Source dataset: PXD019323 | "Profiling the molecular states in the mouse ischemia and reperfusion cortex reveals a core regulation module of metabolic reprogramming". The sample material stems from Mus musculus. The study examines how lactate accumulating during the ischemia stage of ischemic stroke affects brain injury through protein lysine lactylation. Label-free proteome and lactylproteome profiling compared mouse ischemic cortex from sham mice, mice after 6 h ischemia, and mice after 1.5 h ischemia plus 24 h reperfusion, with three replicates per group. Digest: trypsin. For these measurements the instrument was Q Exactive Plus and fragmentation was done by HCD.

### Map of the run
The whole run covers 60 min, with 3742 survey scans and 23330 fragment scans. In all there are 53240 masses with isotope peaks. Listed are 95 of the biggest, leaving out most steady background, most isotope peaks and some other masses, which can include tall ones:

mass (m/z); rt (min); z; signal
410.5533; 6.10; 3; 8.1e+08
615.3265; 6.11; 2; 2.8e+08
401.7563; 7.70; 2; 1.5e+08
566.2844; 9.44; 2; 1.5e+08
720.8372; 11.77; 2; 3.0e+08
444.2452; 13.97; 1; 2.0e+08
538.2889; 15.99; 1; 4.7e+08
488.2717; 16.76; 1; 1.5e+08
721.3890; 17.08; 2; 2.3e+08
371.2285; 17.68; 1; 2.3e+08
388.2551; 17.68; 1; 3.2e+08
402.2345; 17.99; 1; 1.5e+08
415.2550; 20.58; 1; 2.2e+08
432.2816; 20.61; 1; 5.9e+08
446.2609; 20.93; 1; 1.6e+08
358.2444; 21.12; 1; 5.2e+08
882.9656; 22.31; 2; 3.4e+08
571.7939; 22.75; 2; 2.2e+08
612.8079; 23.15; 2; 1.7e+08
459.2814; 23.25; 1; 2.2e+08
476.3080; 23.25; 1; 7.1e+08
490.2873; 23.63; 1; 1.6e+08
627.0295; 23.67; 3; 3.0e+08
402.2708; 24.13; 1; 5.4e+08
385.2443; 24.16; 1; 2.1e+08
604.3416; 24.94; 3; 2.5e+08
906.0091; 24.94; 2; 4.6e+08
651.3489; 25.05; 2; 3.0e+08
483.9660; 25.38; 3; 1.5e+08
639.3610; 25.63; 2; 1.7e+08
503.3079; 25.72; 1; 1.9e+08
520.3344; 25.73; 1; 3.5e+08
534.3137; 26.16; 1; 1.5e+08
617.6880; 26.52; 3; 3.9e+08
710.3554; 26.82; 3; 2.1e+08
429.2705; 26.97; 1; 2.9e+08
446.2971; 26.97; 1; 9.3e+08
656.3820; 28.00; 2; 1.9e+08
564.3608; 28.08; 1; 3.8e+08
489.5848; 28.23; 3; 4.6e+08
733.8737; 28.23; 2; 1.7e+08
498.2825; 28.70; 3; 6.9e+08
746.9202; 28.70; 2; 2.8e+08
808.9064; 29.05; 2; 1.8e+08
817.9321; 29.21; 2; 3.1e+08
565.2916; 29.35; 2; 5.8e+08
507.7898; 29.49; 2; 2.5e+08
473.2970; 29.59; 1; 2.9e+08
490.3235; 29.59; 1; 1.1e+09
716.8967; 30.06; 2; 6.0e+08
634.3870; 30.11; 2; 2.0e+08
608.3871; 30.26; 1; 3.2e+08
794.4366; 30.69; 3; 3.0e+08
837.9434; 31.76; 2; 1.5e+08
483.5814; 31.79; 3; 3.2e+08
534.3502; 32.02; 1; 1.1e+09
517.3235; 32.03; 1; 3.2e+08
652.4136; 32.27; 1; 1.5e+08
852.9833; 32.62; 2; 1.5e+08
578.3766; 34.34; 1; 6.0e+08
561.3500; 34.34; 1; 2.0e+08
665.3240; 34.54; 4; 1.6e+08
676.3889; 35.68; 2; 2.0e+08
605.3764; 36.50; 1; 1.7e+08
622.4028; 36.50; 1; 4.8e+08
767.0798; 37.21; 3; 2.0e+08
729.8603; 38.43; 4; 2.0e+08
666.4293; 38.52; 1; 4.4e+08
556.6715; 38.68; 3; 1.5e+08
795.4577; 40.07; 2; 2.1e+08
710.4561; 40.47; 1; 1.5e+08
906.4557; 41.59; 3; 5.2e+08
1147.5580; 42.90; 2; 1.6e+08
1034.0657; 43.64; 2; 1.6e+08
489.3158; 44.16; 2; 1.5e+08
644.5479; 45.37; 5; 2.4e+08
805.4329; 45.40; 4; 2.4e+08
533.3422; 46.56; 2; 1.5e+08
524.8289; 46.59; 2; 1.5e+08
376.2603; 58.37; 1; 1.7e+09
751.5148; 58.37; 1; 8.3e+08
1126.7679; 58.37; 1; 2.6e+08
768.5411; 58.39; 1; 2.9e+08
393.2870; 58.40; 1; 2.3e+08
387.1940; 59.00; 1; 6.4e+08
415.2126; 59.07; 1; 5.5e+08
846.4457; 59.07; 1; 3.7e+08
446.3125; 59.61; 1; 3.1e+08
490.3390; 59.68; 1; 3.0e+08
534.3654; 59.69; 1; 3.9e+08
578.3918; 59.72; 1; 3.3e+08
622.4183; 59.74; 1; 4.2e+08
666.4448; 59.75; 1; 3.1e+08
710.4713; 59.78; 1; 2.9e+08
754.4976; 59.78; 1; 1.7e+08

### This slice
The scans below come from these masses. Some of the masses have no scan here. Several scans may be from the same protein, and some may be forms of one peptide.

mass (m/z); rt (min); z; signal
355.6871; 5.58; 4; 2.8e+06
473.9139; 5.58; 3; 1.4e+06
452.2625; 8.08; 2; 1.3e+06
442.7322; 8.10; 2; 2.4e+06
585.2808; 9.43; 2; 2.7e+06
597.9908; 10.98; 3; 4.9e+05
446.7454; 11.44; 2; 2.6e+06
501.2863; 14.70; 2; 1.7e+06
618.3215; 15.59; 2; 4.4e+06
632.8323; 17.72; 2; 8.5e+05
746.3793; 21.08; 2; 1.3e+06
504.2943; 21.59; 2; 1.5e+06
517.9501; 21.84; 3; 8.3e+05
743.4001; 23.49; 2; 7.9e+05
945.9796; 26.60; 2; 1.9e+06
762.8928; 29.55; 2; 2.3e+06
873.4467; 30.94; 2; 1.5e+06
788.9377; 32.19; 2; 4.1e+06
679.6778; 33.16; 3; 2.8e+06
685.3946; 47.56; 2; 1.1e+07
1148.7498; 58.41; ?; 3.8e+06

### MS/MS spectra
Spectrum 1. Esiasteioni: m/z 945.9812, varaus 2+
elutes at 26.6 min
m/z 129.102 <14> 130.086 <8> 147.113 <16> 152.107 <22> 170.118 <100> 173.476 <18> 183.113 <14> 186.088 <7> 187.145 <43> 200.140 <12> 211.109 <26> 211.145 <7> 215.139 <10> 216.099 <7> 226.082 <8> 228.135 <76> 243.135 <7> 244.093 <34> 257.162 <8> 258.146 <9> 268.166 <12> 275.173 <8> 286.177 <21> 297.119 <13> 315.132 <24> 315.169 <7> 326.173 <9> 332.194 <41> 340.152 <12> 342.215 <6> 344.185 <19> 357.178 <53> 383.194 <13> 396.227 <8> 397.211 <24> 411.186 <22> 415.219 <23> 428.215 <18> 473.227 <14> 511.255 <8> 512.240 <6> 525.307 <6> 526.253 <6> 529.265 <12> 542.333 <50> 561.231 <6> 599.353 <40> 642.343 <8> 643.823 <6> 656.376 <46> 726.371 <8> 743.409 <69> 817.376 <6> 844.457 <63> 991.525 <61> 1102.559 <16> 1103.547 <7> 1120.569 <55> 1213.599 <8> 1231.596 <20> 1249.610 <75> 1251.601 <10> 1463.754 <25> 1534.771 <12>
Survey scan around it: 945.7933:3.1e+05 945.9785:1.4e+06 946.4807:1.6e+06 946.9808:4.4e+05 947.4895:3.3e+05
Labelled peaks: 147.113 [y(1)], 275.173 [y(2)], 332.194 [y(3)], 542.333 [y(5)], 599.353 [y(6)], 656.376 [y(7)], 743.409 [y(8)], 844.457 [y(9)], 991.525 [y(10)], 1120.569 [y(11)], 1249.610 [y(12)], 1463.754 [y(13)], 1534.771 [y(14)], 228.135 [b(2)], 357.178 [b(3)], 428.215 [b(4)], 642.343 [b(5)], 129.102 [y(1)-H2O], 130.086 [y(1)-NH3], 257.162 [y(2)-H2O], 258.146 [y(2)-NH3], 315.169 [y(3)-NH3], 525.307 [y(5)-NH3], 1102.559 [y(11)-H2O], 1103.547 [y(11)-NH3], 1231.596 [y(12)-H2O], 211.109 [b(2)-NH3], 340.152 [b(3)-NH3], 411.186 [b(4)-NH3], 200.140 [a(2)], 186.088 [int(GQ)], 211.145 [int(PL)], 216.099 [int(NE-CO)], 226.082 [int(NE-H2O)], 244.093 [int(NE)], 268.166 [int(GPL)], 286.177 [int(AK(+86.04))], 297.119 [int(NEA-H2O)], 315.132 [int(NEA)], 326.173 [int(K(+86.04)E-H2O)], 344.185 [int(K(+86.04)E)], 396.227 [int(PLGQ)], 397.211 [int(EAK(+86.04)-H2O)], 415.219 [int(EAK(+86.04))], 473.227 [int(K(+86.04)EE)], 529.265 [int(NEAK(+86.04))]
ID: LNEAK(+86.04)EEFTSGGPLGQK
Reliability: 90%

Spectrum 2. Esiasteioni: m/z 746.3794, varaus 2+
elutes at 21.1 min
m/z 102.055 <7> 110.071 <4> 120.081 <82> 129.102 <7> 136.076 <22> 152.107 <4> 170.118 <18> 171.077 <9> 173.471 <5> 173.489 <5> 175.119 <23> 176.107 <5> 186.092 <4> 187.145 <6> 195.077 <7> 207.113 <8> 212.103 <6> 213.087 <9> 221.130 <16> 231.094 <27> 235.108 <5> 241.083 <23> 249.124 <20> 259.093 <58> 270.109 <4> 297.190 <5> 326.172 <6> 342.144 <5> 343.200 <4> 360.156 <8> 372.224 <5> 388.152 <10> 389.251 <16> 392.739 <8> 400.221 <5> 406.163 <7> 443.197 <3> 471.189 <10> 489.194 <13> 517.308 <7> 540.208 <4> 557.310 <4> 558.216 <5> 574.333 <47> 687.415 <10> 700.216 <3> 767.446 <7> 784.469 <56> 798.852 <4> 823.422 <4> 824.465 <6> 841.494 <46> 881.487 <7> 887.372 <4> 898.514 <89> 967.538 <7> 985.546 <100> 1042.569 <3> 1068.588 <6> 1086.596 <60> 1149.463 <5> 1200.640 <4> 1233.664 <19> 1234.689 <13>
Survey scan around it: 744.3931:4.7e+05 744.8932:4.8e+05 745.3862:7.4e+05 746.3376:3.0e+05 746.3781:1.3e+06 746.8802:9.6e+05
Labelled peaks: 175.119 [y(1)], 389.251 [y(2)], 517.308 [y(3)], 574.333 [y(4)], 687.415 [y(5)], 784.469 [y(6)], 392.739 [y(6)^2+], 841.494 [y(7)], 898.514 [y(8)], 985.546 [y(9)], 1086.596 [y(10)], 1233.664 [y(11)], 259.093 [b(2)], 406.163 [b(3)], 372.224 [y(2)-NH3], 557.310 [y(4)-NH3], 767.446 [y(6)-NH3], 824.465 [y(7)-NH3], 881.487 [y(8)-NH3], 967.538 [y(9)-H2O], 1068.588 [y(10)-H2O], 241.083 [b(2)-H2O], 388.152 [b(3)-H2O], 489.194 [b(4)-H2O], 102.055 [a(1)], 212.103 [int(GGP)], 221.130 [int(FT-CO)], 249.124 [int(FT)], 343.200 [int(QK(+86.04))], 400.221 [int(GQK(+86.04))], 120.081 [Imm-F]
ID: EEFTSGGPLGQK(+86.04)R
Reliability: 90%

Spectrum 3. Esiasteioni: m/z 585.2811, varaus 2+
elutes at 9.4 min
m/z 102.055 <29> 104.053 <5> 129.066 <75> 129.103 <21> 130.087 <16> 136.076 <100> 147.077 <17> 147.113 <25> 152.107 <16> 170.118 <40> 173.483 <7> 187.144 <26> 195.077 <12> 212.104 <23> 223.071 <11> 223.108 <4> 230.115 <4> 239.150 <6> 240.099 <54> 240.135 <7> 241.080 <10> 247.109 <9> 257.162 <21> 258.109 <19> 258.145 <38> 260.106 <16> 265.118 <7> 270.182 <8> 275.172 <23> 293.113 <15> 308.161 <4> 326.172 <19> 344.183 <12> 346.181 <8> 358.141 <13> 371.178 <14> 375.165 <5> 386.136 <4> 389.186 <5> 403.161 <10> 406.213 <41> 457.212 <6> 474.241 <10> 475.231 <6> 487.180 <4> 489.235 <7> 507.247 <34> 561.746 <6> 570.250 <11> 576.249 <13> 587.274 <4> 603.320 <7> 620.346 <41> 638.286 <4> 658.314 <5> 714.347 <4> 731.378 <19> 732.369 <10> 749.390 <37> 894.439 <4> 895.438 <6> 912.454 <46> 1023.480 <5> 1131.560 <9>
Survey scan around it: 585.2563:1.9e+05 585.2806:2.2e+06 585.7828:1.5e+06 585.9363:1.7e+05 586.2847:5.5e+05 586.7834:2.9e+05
Labelled peaks: 147.113 [y(1)], 275.172 [y(2)], 406.213 [y(3)], 620.346 [y(4)], 749.390 [y(5)], 912.454 [y(6)], 258.109 [b(2)], 129.103 [y(1)-H2O], 130.087 [y(1)-NH3], 257.162 [y(2)-H2O], 258.145 [y(2)-NH3], 389.186 [y(3)-NH3], 603.320 [y(4)-NH3], 731.378 [y(5)-H2O], 732.369 [y(5)-NH3], 894.439 [y(6)-H2O], 1023.480 [y(7)-NH3], 240.099 [b(2)-H2O], 241.080 [b(2)-NH3], 403.161 [b(3)-H2O], 102.055 [a(1)], 230.115 [a(2)], 260.106 [int(MQ)], 265.118 [int(YE-CO)], 293.113 [int(YE)], 326.172 [int(EK(+86.04)-H2O)], 344.183 [int(EK(+86.04))], 346.181 [int(K(+86.04)M)], 474.241 [int(K(+86.04)MQ)], 489.235 [int(YEK(+86.04)-H2O)], 507.247 [int(YEK(+86.04))], 638.286 [int(YEK(+86.04)M)], 104.053 [Imm-M], 136.076 [Imm-Y]
ID: EQYEK(+86.04)MQK
Reliability: 90%

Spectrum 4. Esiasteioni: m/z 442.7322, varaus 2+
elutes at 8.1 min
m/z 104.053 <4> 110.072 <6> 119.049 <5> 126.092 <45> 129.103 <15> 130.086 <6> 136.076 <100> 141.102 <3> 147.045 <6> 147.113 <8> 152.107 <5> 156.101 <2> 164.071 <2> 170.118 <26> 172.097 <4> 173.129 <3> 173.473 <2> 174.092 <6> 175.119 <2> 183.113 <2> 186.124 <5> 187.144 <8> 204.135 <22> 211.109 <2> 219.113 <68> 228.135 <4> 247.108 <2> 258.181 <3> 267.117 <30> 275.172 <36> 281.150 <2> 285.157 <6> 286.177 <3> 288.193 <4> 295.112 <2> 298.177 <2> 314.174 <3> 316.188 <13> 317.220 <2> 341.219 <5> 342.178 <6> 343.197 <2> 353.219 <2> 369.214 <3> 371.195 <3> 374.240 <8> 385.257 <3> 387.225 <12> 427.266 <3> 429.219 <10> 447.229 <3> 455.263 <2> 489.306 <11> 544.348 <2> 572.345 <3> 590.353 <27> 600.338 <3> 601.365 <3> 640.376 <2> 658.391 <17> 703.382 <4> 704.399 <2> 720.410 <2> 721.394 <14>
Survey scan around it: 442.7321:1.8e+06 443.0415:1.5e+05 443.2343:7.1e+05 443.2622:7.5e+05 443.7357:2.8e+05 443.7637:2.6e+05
Labelled peaks: 147.113 [y(1)], 204.135 [y(2)], 275.172 [y(3)], 489.306 [y(4)], 590.353 [y(5)], 721.394 [y(6)], 295.112 [b(2)], 129.103 [y(1)-H2O], 130.086 [y(1)-NH3], 186.124 [y(2)-H2O], 572.345 [y(5)-H2O], 703.382 [y(6)-H2O], 267.117 [a(2)], 258.181 [int(K(+86.04)A-CO)], 286.177 [int(K(+86.04)A)], 288.193 [int(TK(+86.04)-CO)], 298.177 [int(TK(+86.04)-H2O)], 316.188 [int(TK(+86.04))], 343.197 [int(K(+86.04)AG)], 369.214 [int(TK(+86.04)A-H2O)], 387.225 [int(TK(+86.04)A)], 429.219 [int(MTK(+86.04)-H2O)], 447.229 [int(MTK(+86.04))], 104.053 [Imm-M], 136.076 [Imm-Y]
ID: YMTK(+86.04)AGK
Reliability: 90%

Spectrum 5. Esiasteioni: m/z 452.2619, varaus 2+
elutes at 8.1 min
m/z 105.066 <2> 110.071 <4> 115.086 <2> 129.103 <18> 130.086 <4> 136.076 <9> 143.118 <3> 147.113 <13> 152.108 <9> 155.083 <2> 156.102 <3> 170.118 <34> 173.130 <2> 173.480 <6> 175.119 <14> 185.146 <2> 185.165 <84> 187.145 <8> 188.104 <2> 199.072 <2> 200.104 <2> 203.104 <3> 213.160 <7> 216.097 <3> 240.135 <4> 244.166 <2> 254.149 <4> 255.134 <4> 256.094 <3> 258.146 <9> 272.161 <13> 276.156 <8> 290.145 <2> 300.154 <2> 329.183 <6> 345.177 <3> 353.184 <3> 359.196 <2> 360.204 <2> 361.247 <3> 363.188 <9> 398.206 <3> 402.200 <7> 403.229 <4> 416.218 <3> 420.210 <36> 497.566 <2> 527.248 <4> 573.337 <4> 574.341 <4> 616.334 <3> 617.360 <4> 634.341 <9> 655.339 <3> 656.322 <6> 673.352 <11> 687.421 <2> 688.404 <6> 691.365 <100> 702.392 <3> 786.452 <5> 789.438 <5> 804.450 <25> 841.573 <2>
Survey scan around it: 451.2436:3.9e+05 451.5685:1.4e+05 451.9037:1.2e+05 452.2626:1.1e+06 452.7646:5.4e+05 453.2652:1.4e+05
Labelled peaks: 147.113 [y(1)], 276.156 [y(2)], 363.188 [y(3)], 420.210 [y(4)], 634.341 [y(5)], 691.365 [y(6)], 804.450 [y(7)], 213.160 [b(2)], 129.103 [y(1)-H2O], 130.086 [y(1)-NH3], 258.146 [y(2)-H2O], 345.177 [y(3)-H2O], 402.200 [y(4)-H2O], 616.334 [y(5)-H2O], 673.352 [y(6)-H2O], 185.165 [a(2)], 244.166 [int(GK(+86.04)-CO)], 272.161 [int(GK(+86.04))], 329.183 [int(GK(+86.04)G)], 359.196 [int(K(+86.04)GS)], 416.218 [int(GK(+86.04)GS)]
ID: VIGK(+86.04)GSEK
Reliability: 90%

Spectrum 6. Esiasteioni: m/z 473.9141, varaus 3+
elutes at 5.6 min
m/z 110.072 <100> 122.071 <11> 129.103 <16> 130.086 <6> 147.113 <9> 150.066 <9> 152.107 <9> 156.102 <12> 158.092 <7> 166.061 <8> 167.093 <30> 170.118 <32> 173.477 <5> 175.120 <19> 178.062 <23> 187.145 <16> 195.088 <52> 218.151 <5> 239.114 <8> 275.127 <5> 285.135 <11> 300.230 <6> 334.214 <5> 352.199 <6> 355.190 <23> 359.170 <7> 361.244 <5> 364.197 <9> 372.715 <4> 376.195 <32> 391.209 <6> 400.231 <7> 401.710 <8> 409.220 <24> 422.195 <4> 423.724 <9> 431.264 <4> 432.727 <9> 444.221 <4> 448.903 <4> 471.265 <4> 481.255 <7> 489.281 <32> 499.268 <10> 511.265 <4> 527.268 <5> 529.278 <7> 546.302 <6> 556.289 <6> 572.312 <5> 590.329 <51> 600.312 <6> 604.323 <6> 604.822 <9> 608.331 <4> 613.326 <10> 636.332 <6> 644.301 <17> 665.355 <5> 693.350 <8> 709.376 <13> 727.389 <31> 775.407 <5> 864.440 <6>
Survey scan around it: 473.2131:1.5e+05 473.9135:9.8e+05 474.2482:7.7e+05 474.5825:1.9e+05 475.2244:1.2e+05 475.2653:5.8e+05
Labelled peaks: 175.120 [y(1)], 376.195 [y(4)], 489.281 [y(5)], 590.329 [y(6)], 727.389 [y(7)], 364.197 [y(7)^2+], 864.440 [y(8)], 432.727 [y(8)^2+], 613.326 [y(10)^2+], 195.088 [b(2)], 409.220 [b(3)], 556.289 [b(4)], 693.350 [b(5)], 158.092 [y(1)-NH3], 359.170 [y(4)-NH3], 471.265 [y(5)-H2O], 572.312 [y(6)-H2O], 709.376 [y(7)-H2O], 355.190 [y(7)-H2O^2+], 423.724 [y(8)-H2O^2+], 604.323 [y(10)-H2O^2+], 391.209 [b(3)-H2O], 167.093 [a(2)], 665.355 [a(5)], 239.114 [int(HT)], 275.127 [int(HH)], 285.135 [int(FH)], 352.199 [int(HK(+86.04))], 422.195 [int(FHH)], 499.268 [int(HK(+86.04)F)], 636.332 [int(HK(+86.04)FH)], 110.072 [Imm-H], 604.822 [y(10)-H2O^2+ isotope]
ID: GHK(+86.04)FHHTIGGSR
Reliability: 90%

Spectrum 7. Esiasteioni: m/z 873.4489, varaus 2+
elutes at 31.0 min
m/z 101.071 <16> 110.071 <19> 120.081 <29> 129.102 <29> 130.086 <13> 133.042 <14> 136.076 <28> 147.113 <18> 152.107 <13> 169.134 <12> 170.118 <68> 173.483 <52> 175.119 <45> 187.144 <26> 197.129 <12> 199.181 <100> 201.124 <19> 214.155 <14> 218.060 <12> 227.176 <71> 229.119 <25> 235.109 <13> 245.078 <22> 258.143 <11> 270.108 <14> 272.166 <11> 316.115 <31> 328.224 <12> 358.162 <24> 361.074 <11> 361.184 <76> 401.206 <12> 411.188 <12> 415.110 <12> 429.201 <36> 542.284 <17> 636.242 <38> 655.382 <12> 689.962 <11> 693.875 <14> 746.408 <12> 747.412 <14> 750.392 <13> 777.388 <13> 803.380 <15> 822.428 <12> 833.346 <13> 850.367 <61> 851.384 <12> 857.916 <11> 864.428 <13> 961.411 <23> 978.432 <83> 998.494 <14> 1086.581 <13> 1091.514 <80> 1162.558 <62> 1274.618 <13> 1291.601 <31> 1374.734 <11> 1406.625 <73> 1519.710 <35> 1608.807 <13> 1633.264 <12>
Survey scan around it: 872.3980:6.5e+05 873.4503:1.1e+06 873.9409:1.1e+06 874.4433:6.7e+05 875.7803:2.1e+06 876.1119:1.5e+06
Labelled peaks: 175.119 [y(1)], 361.184 [y(3)], 636.242 [y(5)], 850.367 [y(6)], 978.432 [y(7)], 1091.514 [y(8)], 1162.558 [y(9)], 1291.601 [y(10)], 1406.625 [y(11)], 1519.710 [y(12)], 227.176 [b(2)], 833.346 [y(6)-NH3], 961.411 [y(7)-NH3], 777.388 [b(13)-H2O^2+], 199.181 [a(2)], 201.124 [int(ID-CO)], 229.119 [int(ID)], 245.078 [int(DE)], 316.115 [int(DEA)], 358.162 [int(IDE)], 429.201 [int(IDEA)], 101.071 [Imm-Q], 133.042 [Imm-C(cam)]
ID: LLIDEAIQK(+86.04)C(+57.02)DGER
Reliability: 90%

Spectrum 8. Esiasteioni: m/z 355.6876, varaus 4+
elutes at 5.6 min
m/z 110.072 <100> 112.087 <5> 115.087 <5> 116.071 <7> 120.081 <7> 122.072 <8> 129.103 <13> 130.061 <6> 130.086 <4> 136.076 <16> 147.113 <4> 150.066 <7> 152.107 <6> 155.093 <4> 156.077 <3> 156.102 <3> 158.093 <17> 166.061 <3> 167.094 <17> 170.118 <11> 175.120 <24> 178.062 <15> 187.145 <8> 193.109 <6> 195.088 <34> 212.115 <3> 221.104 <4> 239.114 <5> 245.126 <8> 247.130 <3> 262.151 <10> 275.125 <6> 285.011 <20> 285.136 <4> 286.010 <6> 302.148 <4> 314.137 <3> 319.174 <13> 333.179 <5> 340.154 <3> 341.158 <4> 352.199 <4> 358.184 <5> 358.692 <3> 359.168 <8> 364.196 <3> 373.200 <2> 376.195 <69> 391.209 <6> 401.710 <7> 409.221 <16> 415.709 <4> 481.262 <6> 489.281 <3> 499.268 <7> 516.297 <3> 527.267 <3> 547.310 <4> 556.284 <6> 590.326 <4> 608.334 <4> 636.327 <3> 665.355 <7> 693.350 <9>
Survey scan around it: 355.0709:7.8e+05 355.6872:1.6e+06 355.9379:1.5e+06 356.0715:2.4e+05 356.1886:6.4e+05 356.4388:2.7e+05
Same neutral mass as scan 6, in a different charge state and at about the same time. Recurring here: that scan's b(3), b(4), b(5), y(1), y(4), y(5), y(6) and y(7)^2+.
Labelled peaks: 175.120 [y(1)], 262.151 [y(2)], 319.174 [y(3)], 376.195 [y(4)], 489.281 [y(5)], 590.326 [y(6)], 364.196 [y(7)^2+], 195.088 [b(2)], 409.221 [b(3)], 556.284 [b(4)], 693.350 [b(5)], 415.709 [b(6)^2+], 158.093 [y(1)-NH3], 245.126 [y(2)-NH3], 302.148 [y(3)-NH3], 358.184 [y(4)-H2O], 359.168 [y(4)-NH3], 391.209 [b(3)-H2O], 167.094 [a(2)], 665.355 [a(5)], 221.104 [int(HT-H2O)], 239.114 [int(HT)], 247.130 [int(HH-CO)], 275.125 [int(HH)], 285.136 [int(FH)], 352.199 [int(HK(+86.04))], 499.268 [int(HK(+86.04)F)], 636.327 [int(HK(+86.04)FH)], 110.072 [Imm-H], 112.087 [Imm-R-NH3], 120.081 [Imm-F]
ID: GHK(+86.04)FHHTIGGSR
Reliability: 90%

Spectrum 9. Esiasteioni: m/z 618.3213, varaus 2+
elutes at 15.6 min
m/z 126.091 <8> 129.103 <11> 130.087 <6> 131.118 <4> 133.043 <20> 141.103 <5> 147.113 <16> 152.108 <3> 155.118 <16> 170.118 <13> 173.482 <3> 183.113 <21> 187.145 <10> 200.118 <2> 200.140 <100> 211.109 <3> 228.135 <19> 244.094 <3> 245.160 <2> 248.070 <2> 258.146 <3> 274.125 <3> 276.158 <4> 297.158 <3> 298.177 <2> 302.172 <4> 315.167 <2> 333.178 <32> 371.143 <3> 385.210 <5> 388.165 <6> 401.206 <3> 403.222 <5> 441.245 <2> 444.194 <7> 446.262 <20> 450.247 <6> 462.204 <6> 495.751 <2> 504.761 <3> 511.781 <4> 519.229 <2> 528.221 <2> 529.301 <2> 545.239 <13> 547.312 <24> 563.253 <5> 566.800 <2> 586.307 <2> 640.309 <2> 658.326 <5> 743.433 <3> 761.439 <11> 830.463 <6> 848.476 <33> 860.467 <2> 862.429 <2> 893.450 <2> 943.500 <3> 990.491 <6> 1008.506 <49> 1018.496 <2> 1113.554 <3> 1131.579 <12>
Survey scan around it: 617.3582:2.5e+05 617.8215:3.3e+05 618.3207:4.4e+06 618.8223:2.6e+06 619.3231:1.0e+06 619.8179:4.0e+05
Labelled peaks: 147.113 [y(1)], 276.158 [y(2)], 333.178 [y(3)], 446.262 [y(4)], 547.312 [y(5)], 761.439 [y(6)], 848.476 [y(7)], 1008.506 [y(8)], 504.761 [y(8)^2+], 228.135 [b(2)], 388.165 [b(3)], 129.103 [y(1)-H2O], 130.087 [y(1)-NH3], 258.146 [y(2)-H2O], 315.167 [y(3)-H2O], 529.301 [y(5)-H2O], 743.433 [y(6)-H2O], 830.463 [y(7)-H2O], 990.491 [y(8)-H2O], 495.751 [y(8)-H2O^2+], 211.109 [b(2)-NH3], 371.143 [b(3)-NH3], 200.140 [a(2)], 248.070 [int(C(+57.02)S)], 274.125 [int(LC(+57.02))], 302.172 [int(SK(+86.04))], 385.210 [int(SK(+86.04)T-H2O)], 401.206 [int(TIGE)], 403.222 [int(SK(+86.04)T)], 444.194 [int(C(+57.02)SK(+86.04)-H2O)], 462.204 [int(C(+57.02)SK(+86.04))], 563.253 [int(C(+57.02)SK(+86.04)T)], 133.043 [Imm-C(cam)]
ID: NLC(+57.02)SK(+86.04)TIGEK
Reliability: 90%

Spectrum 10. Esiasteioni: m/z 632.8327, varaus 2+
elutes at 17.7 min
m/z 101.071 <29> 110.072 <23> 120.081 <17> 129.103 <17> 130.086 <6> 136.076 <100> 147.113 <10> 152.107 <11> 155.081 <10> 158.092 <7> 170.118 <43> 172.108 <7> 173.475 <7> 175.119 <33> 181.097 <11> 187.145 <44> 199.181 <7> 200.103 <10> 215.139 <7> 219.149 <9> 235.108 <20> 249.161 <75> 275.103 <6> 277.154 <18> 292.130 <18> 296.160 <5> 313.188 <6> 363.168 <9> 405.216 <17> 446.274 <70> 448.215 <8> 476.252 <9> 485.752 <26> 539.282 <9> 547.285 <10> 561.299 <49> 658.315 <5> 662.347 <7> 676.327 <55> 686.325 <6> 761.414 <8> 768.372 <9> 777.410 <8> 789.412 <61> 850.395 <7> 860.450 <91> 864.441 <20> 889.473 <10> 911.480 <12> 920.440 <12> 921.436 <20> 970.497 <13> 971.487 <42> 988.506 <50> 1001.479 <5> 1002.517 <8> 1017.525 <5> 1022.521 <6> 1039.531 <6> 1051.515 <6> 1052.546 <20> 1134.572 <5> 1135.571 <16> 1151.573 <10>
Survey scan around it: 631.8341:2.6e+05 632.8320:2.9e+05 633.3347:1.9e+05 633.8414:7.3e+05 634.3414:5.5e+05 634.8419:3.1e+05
Labelled peaks: 175.119 [y(1)], 446.274 [y(3)], 561.299 [y(4)], 676.327 [y(5)], 789.412 [y(6)], 860.450 [y(7)], 988.506 [y(8)], 1151.573 [y(9)], 277.154 [b(2)], 405.216 [b(3)], 476.252 [b(4)], 158.092 [y(1)-NH3], 658.315 [y(5)-H2O], 970.497 [y(8)-H2O], 971.487 [y(8)-NH3], 485.752 [y(8)-H2O^2+], 249.161 [a(2)], 172.108 [int(QA-CO)], 200.103 [int(QA)], 292.130 [int(YQ)], 313.188 [int(QAL)], 363.168 [int(YQA)], 101.071 [Imm-Q], 136.076 [Imm-Y]
ID: LYQALDDGK(+86.04)R
Reliability: 90%

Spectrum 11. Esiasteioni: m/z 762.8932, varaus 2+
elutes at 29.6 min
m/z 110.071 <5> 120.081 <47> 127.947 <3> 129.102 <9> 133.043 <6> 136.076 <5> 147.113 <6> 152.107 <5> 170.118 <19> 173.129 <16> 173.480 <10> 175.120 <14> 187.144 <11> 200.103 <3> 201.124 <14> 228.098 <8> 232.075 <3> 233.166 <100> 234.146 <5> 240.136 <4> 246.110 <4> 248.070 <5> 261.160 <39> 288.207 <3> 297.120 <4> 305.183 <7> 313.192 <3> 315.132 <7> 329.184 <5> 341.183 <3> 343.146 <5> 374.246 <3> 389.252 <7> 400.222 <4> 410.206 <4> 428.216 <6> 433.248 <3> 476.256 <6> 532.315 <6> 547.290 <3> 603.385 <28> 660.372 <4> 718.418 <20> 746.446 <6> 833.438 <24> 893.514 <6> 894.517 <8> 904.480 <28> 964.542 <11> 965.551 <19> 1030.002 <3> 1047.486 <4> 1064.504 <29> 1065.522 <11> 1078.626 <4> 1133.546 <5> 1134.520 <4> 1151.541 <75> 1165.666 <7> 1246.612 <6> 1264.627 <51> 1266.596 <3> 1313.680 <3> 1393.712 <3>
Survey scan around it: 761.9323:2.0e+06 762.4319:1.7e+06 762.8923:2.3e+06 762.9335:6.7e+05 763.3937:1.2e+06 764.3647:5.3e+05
Labelled peaks: 175.120 [y(1)], 288.207 [y(2)], 389.252 [y(3)], 603.385 [y(4)], 718.418 [y(5)], 833.438 [y(6)], 904.480 [y(7)], 1064.504 [y(8)], 1151.541 [y(9)], 1264.627 [y(10)], 261.160 [b(2)], 374.246 [b(3)], 1047.486 [y(8)-NH3], 1134.520 [y(9)-NH3], 1246.612 [y(10)-H2O], 233.166 [a(2)], 173.129 [int(LS-CO)], 201.124 [int(LS)], 232.075 [int(C(+57.02)A)], 248.070 [int(SC(+57.02))], 120.081 [Imm-F], 133.043 [Imm-C(cam)]
ID: FILSC(+57.02)ADDK(+86.04)TLR
Reliability: 90%

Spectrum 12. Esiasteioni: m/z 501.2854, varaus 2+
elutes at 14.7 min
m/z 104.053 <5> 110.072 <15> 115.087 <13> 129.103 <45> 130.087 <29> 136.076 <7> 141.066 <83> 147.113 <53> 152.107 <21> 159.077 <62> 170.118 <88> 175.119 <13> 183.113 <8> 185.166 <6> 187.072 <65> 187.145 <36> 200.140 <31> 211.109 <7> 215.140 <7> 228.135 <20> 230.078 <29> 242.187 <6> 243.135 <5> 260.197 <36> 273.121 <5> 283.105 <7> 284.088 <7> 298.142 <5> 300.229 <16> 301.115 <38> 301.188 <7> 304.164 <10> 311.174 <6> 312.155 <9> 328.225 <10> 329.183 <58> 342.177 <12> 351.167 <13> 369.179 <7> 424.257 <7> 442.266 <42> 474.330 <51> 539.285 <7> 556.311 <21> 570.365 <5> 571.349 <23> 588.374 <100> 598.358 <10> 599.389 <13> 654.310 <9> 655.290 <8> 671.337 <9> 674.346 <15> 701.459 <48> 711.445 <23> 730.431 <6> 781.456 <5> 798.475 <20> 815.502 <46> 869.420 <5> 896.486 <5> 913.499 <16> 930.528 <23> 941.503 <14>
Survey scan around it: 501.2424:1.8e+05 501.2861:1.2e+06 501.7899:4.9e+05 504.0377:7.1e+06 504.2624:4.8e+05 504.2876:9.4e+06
Labelled peaks: 147.113 [y(1)], 260.197 [y(2)], 474.330 [y(3)], 588.374 [y(4)], 701.459 [y(5)], 815.502 [y(6)], 930.528 [y(7)], 187.072 [b(2)], 301.115 [b(3)], 129.103 [y(1)-H2O], 130.087 [y(1)-NH3], 242.187 [y(2)-H2O], 570.365 [y(4)-H2O], 571.349 [y(4)-NH3], 798.475 [y(6)-NH3], 913.499 [y(7)-NH3], 283.105 [b(3)-H2O], 284.088 [b(3)-NH3], 159.077 [a(2)], 273.121 [a(3)], 200.140 [int(NL-CO)], 228.135 [int(NL)], 230.078 [int(DN)], 300.229 [int(K(+86.04)L-CO)], 301.188 [int(NK(+86.04)-CO)], 328.225 [int(K(+86.04)L)], 329.183 [int(NK(+86.04))], 342.177 [int(NLN)], 442.266 [int(LNK(+86.04))], 556.311 [int(NLNK(+86.04))]
ID: ADNLNK(+86.04)LK
Reliability: 90%

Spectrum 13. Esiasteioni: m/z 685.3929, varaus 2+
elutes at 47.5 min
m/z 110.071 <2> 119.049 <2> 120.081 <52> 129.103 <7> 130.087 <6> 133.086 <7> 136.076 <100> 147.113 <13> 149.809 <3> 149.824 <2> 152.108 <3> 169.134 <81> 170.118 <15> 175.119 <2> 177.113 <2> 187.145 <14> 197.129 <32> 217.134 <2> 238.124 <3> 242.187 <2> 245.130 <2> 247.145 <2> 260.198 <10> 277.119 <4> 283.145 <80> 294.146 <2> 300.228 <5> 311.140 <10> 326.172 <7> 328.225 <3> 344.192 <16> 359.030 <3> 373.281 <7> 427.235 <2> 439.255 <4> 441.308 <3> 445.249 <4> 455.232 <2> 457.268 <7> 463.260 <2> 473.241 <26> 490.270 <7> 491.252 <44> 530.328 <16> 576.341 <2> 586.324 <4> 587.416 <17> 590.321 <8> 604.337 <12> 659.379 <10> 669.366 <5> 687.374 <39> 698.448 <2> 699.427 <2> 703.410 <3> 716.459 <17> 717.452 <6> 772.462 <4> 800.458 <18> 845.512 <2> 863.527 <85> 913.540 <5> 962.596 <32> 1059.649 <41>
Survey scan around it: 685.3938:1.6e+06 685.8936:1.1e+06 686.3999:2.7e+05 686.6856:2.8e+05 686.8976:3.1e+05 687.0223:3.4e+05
Labelled peaks: 147.113 [y(1)], 260.198 [y(2)], 373.281 [y(3)], 587.416 [y(4)], 716.459 [y(5)], 863.527 [y(6)], 962.596 [y(7)], 1059.649 [y(8)], 530.328 [y(8)^2+], 311.140 [b(2)], 129.103 [y(1)-H2O], 130.087 [y(1)-NH3], 242.187 [y(2)-H2O], 698.448 [y(5)-H2O], 699.427 [y(5)-NH3], 845.512 [y(6)-H2O], 283.145 [a(2)], 169.134 [int(PV-CO)], 197.129 [int(PV)], 217.134 [int(FP-CO)], 245.130 [int(FP)], 247.145 [int(VF)], 277.119 [int(FE)], 300.228 [int(K(+86.04)I-CO)], 328.225 [int(K(+86.04)I)], 439.255 [int(EK(+86.04)I-H2O)], 441.308 [int(K(+86.04)IL)], 457.268 [int(EK(+86.04)I)], 473.241 [int(PVFE)], 491.252 [int(FEK(+86.04))], 590.321 [int(VFEK(+86.04))], 604.337 [int(FEK(+86.04)I)], 687.374 [int(PVFEK(+86.04))], 800.458 [int(PVFEK(+86.04)I)], 120.081 [Imm-F], 136.076 [Imm-Y]
ID: YFPVFEK(+86.04)ILK
Reliability: 90%

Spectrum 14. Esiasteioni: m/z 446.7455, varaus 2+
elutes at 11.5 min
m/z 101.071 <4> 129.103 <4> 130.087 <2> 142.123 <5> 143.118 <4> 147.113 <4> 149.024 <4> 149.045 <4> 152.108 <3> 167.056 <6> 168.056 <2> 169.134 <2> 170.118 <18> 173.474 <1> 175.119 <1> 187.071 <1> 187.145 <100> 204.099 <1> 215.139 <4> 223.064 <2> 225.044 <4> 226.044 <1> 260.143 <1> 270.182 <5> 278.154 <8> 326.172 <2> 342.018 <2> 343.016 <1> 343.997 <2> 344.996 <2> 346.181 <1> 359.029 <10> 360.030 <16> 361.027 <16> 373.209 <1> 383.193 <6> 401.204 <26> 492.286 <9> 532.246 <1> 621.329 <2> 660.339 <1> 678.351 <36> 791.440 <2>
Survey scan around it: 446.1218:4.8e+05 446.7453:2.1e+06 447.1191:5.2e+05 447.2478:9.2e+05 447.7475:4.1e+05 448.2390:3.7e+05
Labelled peaks: 147.113 [y(1)], 278.154 [y(2)], 492.286 [y(3)], 621.329 [y(4)], 678.351 [y(5)], 791.440 [y(6)], 215.139 [b(2)], 401.204 [b(4)], 129.103 [y(1)-H2O], 130.087 [y(1)-NH3], 260.143 [y(2)-H2O], 660.339 [y(5)-H2O], 383.193 [b(4)-H2O], 187.145 [a(2)], 373.209 [a(4)], 187.071 [int(GE)], 346.181 [int(K(+86.04)M)], 532.246 [int(GEK(+86.04)M)]
ID: TIGEK(+86.04)MK
Reliability: 90%

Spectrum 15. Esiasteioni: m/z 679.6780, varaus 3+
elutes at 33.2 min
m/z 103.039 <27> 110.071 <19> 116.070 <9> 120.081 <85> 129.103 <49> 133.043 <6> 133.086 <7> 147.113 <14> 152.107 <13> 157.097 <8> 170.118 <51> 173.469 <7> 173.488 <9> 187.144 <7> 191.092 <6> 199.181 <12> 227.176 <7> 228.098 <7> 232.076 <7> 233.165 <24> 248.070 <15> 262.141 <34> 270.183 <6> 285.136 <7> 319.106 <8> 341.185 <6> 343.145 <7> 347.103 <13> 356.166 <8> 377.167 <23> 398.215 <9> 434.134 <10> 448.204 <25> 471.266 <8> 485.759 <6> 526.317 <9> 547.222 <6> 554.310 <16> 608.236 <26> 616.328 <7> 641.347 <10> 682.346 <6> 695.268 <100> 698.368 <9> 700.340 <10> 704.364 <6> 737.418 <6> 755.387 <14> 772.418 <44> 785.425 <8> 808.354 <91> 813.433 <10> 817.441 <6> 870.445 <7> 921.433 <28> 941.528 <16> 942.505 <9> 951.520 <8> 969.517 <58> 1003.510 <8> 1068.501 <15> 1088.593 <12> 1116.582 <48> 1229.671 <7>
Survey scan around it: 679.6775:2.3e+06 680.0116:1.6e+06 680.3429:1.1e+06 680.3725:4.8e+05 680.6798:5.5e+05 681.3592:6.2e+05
Labelled peaks: 147.113 [y(1)], 262.141 [y(2)], 377.167 [y(3)], 448.204 [y(4)], 608.236 [y(5)], 695.268 [y(6)], 808.354 [y(7)], 921.433 [y(8)], 1068.501 [y(9)], 157.097 [b(2)], 270.183 [b(3)], 554.310 [b(5)], 641.347 [b(6)], 698.368 [b(7)], 755.387 [b(8)], 969.517 [b(9)], 1116.582 [b(10)], 1229.671 [b(11)], 951.520 [b(9)-H2O], 129.103 [a(2)], 526.317 [a(5)], 941.528 [a(9)], 1088.593 [a(10)], 199.181 [int(IL-CO)], 227.176 [int(IL)], 232.076 [int(C(+57.02)A)], 248.070 [int(SC(+57.02))], 285.136 [int(FH)], 319.106 [int(SC(+57.02)A)], 347.103 [int(C(+57.02)AD)], 434.134 [int(SC(+57.02)AD)], 110.071 [Imm-H], 120.081 [Imm-F], 133.043 [Imm-C(cam)]
ID: GVLFHSGGK(+86.04)FILSC(+57.02)ADDK
Reliability: 90%

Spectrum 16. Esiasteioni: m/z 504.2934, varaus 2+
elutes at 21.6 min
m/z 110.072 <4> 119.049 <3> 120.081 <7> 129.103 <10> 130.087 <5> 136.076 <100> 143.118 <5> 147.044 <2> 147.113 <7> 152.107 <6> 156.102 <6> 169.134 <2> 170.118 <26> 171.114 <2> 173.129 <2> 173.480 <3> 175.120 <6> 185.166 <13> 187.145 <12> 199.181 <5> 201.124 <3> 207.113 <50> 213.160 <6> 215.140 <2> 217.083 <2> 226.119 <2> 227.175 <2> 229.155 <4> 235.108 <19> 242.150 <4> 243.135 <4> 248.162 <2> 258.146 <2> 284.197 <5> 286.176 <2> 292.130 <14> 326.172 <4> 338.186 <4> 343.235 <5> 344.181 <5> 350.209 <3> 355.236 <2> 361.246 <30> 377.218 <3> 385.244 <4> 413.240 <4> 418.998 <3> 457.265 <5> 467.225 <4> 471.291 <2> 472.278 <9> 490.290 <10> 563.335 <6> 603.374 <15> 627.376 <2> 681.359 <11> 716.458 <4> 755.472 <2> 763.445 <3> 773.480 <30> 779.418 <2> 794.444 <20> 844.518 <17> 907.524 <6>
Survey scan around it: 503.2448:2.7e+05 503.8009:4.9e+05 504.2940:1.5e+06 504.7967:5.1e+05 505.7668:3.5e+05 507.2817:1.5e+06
Labelled peaks: 147.113 [y(1)], 361.246 [y(2)], 490.290 [y(3)], 603.374 [y(4)], 716.458 [y(5)], 773.480 [y(6)], 844.518 [y(7)], 235.108 [b(2)], 292.130 [b(3)], 129.103 [y(1)-H2O], 130.087 [y(1)-NH3], 343.235 [y(2)-H2O], 472.278 [y(3)-H2O], 755.472 [y(6)-H2O], 207.113 [a(2)], 143.118 [int(GL-CO)], 171.114 [int(GL)], 199.181 [int(LL-CO)], 215.140 [int(LE-CO)], 227.175 [int(LL)], 242.150 [int(AGL)], 243.135 [int(LE)], 284.197 [int(GLL)], 326.172 [int(EK(+86.04)-H2O)], 344.181 [int(EK(+86.04))], 355.236 [int(AGLL)], 413.240 [int(GLLE)], 457.265 [int(LEK(+86.04))], 136.076 [Imm-Y]
ID: YAGLLEK(+86.04)K
Reliability: 90%

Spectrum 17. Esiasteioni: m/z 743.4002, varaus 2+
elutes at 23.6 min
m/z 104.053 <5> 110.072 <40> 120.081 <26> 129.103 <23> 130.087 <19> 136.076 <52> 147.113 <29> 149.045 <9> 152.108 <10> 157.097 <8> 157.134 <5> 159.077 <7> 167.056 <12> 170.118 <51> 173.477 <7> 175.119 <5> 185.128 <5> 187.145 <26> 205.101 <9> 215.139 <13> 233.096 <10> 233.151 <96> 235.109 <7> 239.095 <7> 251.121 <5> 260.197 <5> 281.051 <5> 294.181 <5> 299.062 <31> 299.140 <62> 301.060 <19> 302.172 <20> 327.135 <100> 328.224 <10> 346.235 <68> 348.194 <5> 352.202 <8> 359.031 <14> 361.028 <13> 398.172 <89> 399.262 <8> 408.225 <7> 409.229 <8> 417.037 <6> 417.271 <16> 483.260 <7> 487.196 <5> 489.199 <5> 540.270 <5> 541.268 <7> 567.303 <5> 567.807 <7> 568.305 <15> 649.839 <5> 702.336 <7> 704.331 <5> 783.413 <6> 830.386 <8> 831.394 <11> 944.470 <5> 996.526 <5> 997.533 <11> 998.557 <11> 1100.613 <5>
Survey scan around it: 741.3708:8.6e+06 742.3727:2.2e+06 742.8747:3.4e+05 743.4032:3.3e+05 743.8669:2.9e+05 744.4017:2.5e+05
Labelled peaks: no assignments
ID: no confident match

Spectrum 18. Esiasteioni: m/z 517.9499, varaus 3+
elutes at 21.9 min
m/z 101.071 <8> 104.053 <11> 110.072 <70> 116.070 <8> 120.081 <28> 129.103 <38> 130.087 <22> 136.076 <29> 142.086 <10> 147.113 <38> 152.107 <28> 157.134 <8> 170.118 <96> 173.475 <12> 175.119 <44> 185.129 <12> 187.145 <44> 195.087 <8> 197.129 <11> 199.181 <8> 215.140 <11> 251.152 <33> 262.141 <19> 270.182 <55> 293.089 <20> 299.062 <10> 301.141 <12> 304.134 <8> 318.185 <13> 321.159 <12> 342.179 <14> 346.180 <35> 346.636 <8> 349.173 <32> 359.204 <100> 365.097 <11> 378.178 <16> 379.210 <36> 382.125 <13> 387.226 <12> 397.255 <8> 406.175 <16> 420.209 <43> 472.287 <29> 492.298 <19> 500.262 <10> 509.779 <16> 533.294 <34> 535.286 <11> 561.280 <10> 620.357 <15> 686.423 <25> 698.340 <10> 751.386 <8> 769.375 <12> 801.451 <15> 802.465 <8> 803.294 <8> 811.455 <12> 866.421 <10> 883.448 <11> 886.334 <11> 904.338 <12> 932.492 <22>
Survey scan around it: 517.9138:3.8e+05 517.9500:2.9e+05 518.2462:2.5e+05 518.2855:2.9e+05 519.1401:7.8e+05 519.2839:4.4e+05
Labelled peaks: 175.119 [y(1)], 359.204 [y(3)], 472.287 [y(4)], 686.423 [y(5)], 801.451 [y(6)], 932.492 [y(7)], 251.152 [b(2)], 379.210 [b(3)], 492.298 [b(4)], 620.357 [b(5)], 751.386 [b(6)], 866.421 [b(7)], 342.179 [y(3)-NH3], 101.071 [Imm-Q], 104.053 [Imm-M], 110.072 [Imm-H]
ID: LHQLQMDK(+86.04)LPSR
Reliability: 90%

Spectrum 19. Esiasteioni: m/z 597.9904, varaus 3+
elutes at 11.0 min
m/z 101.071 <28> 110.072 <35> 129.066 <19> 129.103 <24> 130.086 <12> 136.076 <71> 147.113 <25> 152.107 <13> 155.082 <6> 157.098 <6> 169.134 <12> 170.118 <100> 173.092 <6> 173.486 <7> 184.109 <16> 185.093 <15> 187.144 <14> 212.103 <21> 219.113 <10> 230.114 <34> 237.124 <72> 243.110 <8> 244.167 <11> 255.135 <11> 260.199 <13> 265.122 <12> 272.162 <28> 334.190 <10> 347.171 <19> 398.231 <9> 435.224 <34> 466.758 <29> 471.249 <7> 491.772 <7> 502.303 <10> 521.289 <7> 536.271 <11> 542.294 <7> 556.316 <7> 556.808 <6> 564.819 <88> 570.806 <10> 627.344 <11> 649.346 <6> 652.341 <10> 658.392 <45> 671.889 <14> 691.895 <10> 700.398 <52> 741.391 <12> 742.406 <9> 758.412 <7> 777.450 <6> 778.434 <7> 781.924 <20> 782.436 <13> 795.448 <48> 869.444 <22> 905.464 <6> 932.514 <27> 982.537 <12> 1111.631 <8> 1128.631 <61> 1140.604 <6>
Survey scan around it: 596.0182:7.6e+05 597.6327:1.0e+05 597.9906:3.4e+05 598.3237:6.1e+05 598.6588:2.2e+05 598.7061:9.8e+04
Labelled peaks: 147.113 [y(1)], 260.199 [y(2)], 502.303 [y(4)], 658.392 [y(6)], 795.448 [y(7)], 398.231 [y(7)^2+], 932.514 [y(8)], 466.758 [y(8)^2+], 1128.631 [y(10)], 564.819 [y(10)^2+], 671.889 [y(11)^2+], 700.398 [y(12)^2+], 781.924 [y(13)^2+], 129.066 [b(2)], 230.114 [b(3)], 129.103 [y(1)-H2O], 130.086 [y(1)-NH3], 778.434 [y(7)-NH3], 212.103 [b(3)-H2O], 101.071 [a(2)], 155.082 [int(AT-H2O)], 157.098 [int(GV)], 173.092 [int(AT)], 243.110 [int(NQ)], 244.167 [int(GK(+86.04)-CO)], 272.162 [int(GK(+86.04))], 334.190 [int(PVH)], 435.224 [int(YGK(+86.04))], 471.249 [int(PVHH)], 536.271 [int(TYGK(+86.04))], 627.344 [int(PVHHGV)], 110.072 [Imm-H], 136.076 [Imm-Y]
ID: GATYGK(+86.04)PVHHGVNQLK
Reliability: 90%

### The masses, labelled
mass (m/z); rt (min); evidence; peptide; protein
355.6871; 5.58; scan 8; GHK(+86.04)FHHTIGGSR; Rpl15
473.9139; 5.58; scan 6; GHK(+86.04)FHHTIGGSR; Rpl15
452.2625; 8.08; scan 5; VIGK(+86.04)GSEK; Sars1
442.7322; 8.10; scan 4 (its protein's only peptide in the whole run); YMTK(+86.04)AGK; Ap3m2 (rests on one peptide)
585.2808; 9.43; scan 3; EQYEK(+86.04)MQK; Gsta4
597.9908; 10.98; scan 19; GATYGK(+86.04)PVHHGVNQLK; Rpl15
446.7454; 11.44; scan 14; TIGEK(+86.04)MK; Sars1 (or a close relative)
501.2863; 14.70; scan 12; ADNLNK(+86.04)LK; Sars1
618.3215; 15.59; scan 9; NLC(+57.02)SK(+86.04)TIGEK; Sars1
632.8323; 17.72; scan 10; LYQALDDGK(+86.04)R; Syne1
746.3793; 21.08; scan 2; EEFTSGGPLGQK(+86.04)R; Pafah1b1
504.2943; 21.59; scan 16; YAGLLEK(+86.04)K; Pafah1b1
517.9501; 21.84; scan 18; LHQLQMDK(+86.04)LPSR; Syne1
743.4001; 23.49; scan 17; not assigned; -
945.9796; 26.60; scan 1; LNEAK(+86.04)EEFTSGGPLGQK; Pafah1b1
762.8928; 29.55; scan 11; FILSC(+57.02)ADDK(+86.04)TLR; Pafah1b1
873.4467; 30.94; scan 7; LLIDEAIQK(+86.04)C(+57.02)DGER; Sars1
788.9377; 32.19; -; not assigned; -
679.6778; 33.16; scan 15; GVLFHSGGK(+86.04)FILSC(+57.02)ADDK; Pafah1b1
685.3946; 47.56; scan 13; YFPVFEK(+86.04)ILK; Gsta4
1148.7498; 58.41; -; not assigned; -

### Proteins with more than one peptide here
- Scans 1, 2, 11, 15 and 16: 5 peptides of Platelet-activating factor acetylhydrolase IB subunit beta (Pafah1b1, P63005). These scans cover residues 47-54, 72-89 and 343-363 of its 410 residues.
- Scans 3 and 13: 2 peptides of Glutathione S-transferase A4 (Gsta4, P24472). These scans cover residues 39-46 and 132-141 of its 222 residues.
- Scans 5, 7, 9, 12 and 14: 5 peptides of Serine--tRNA ligase, cytoplasmic (Sars1, P26638). These scans cover residues 50-69, 108-121 and 250-257 of its 512 residues. 1 of the peptides could also come from a close relative.
- Scans 6, 8 and 19: 2 peptides of Large ribosomal subunit protein eL15 (Rpl15, Q9CZM2). These scans cover residues 78-93 and 177-188 of its 204 residues.
- Scans 10 and 18: 2 peptides of Nesprin-1 (Syne1, Q6ZWR6). These scans cover residues 6749-6758 and 6905-6916 of its 8799 residues.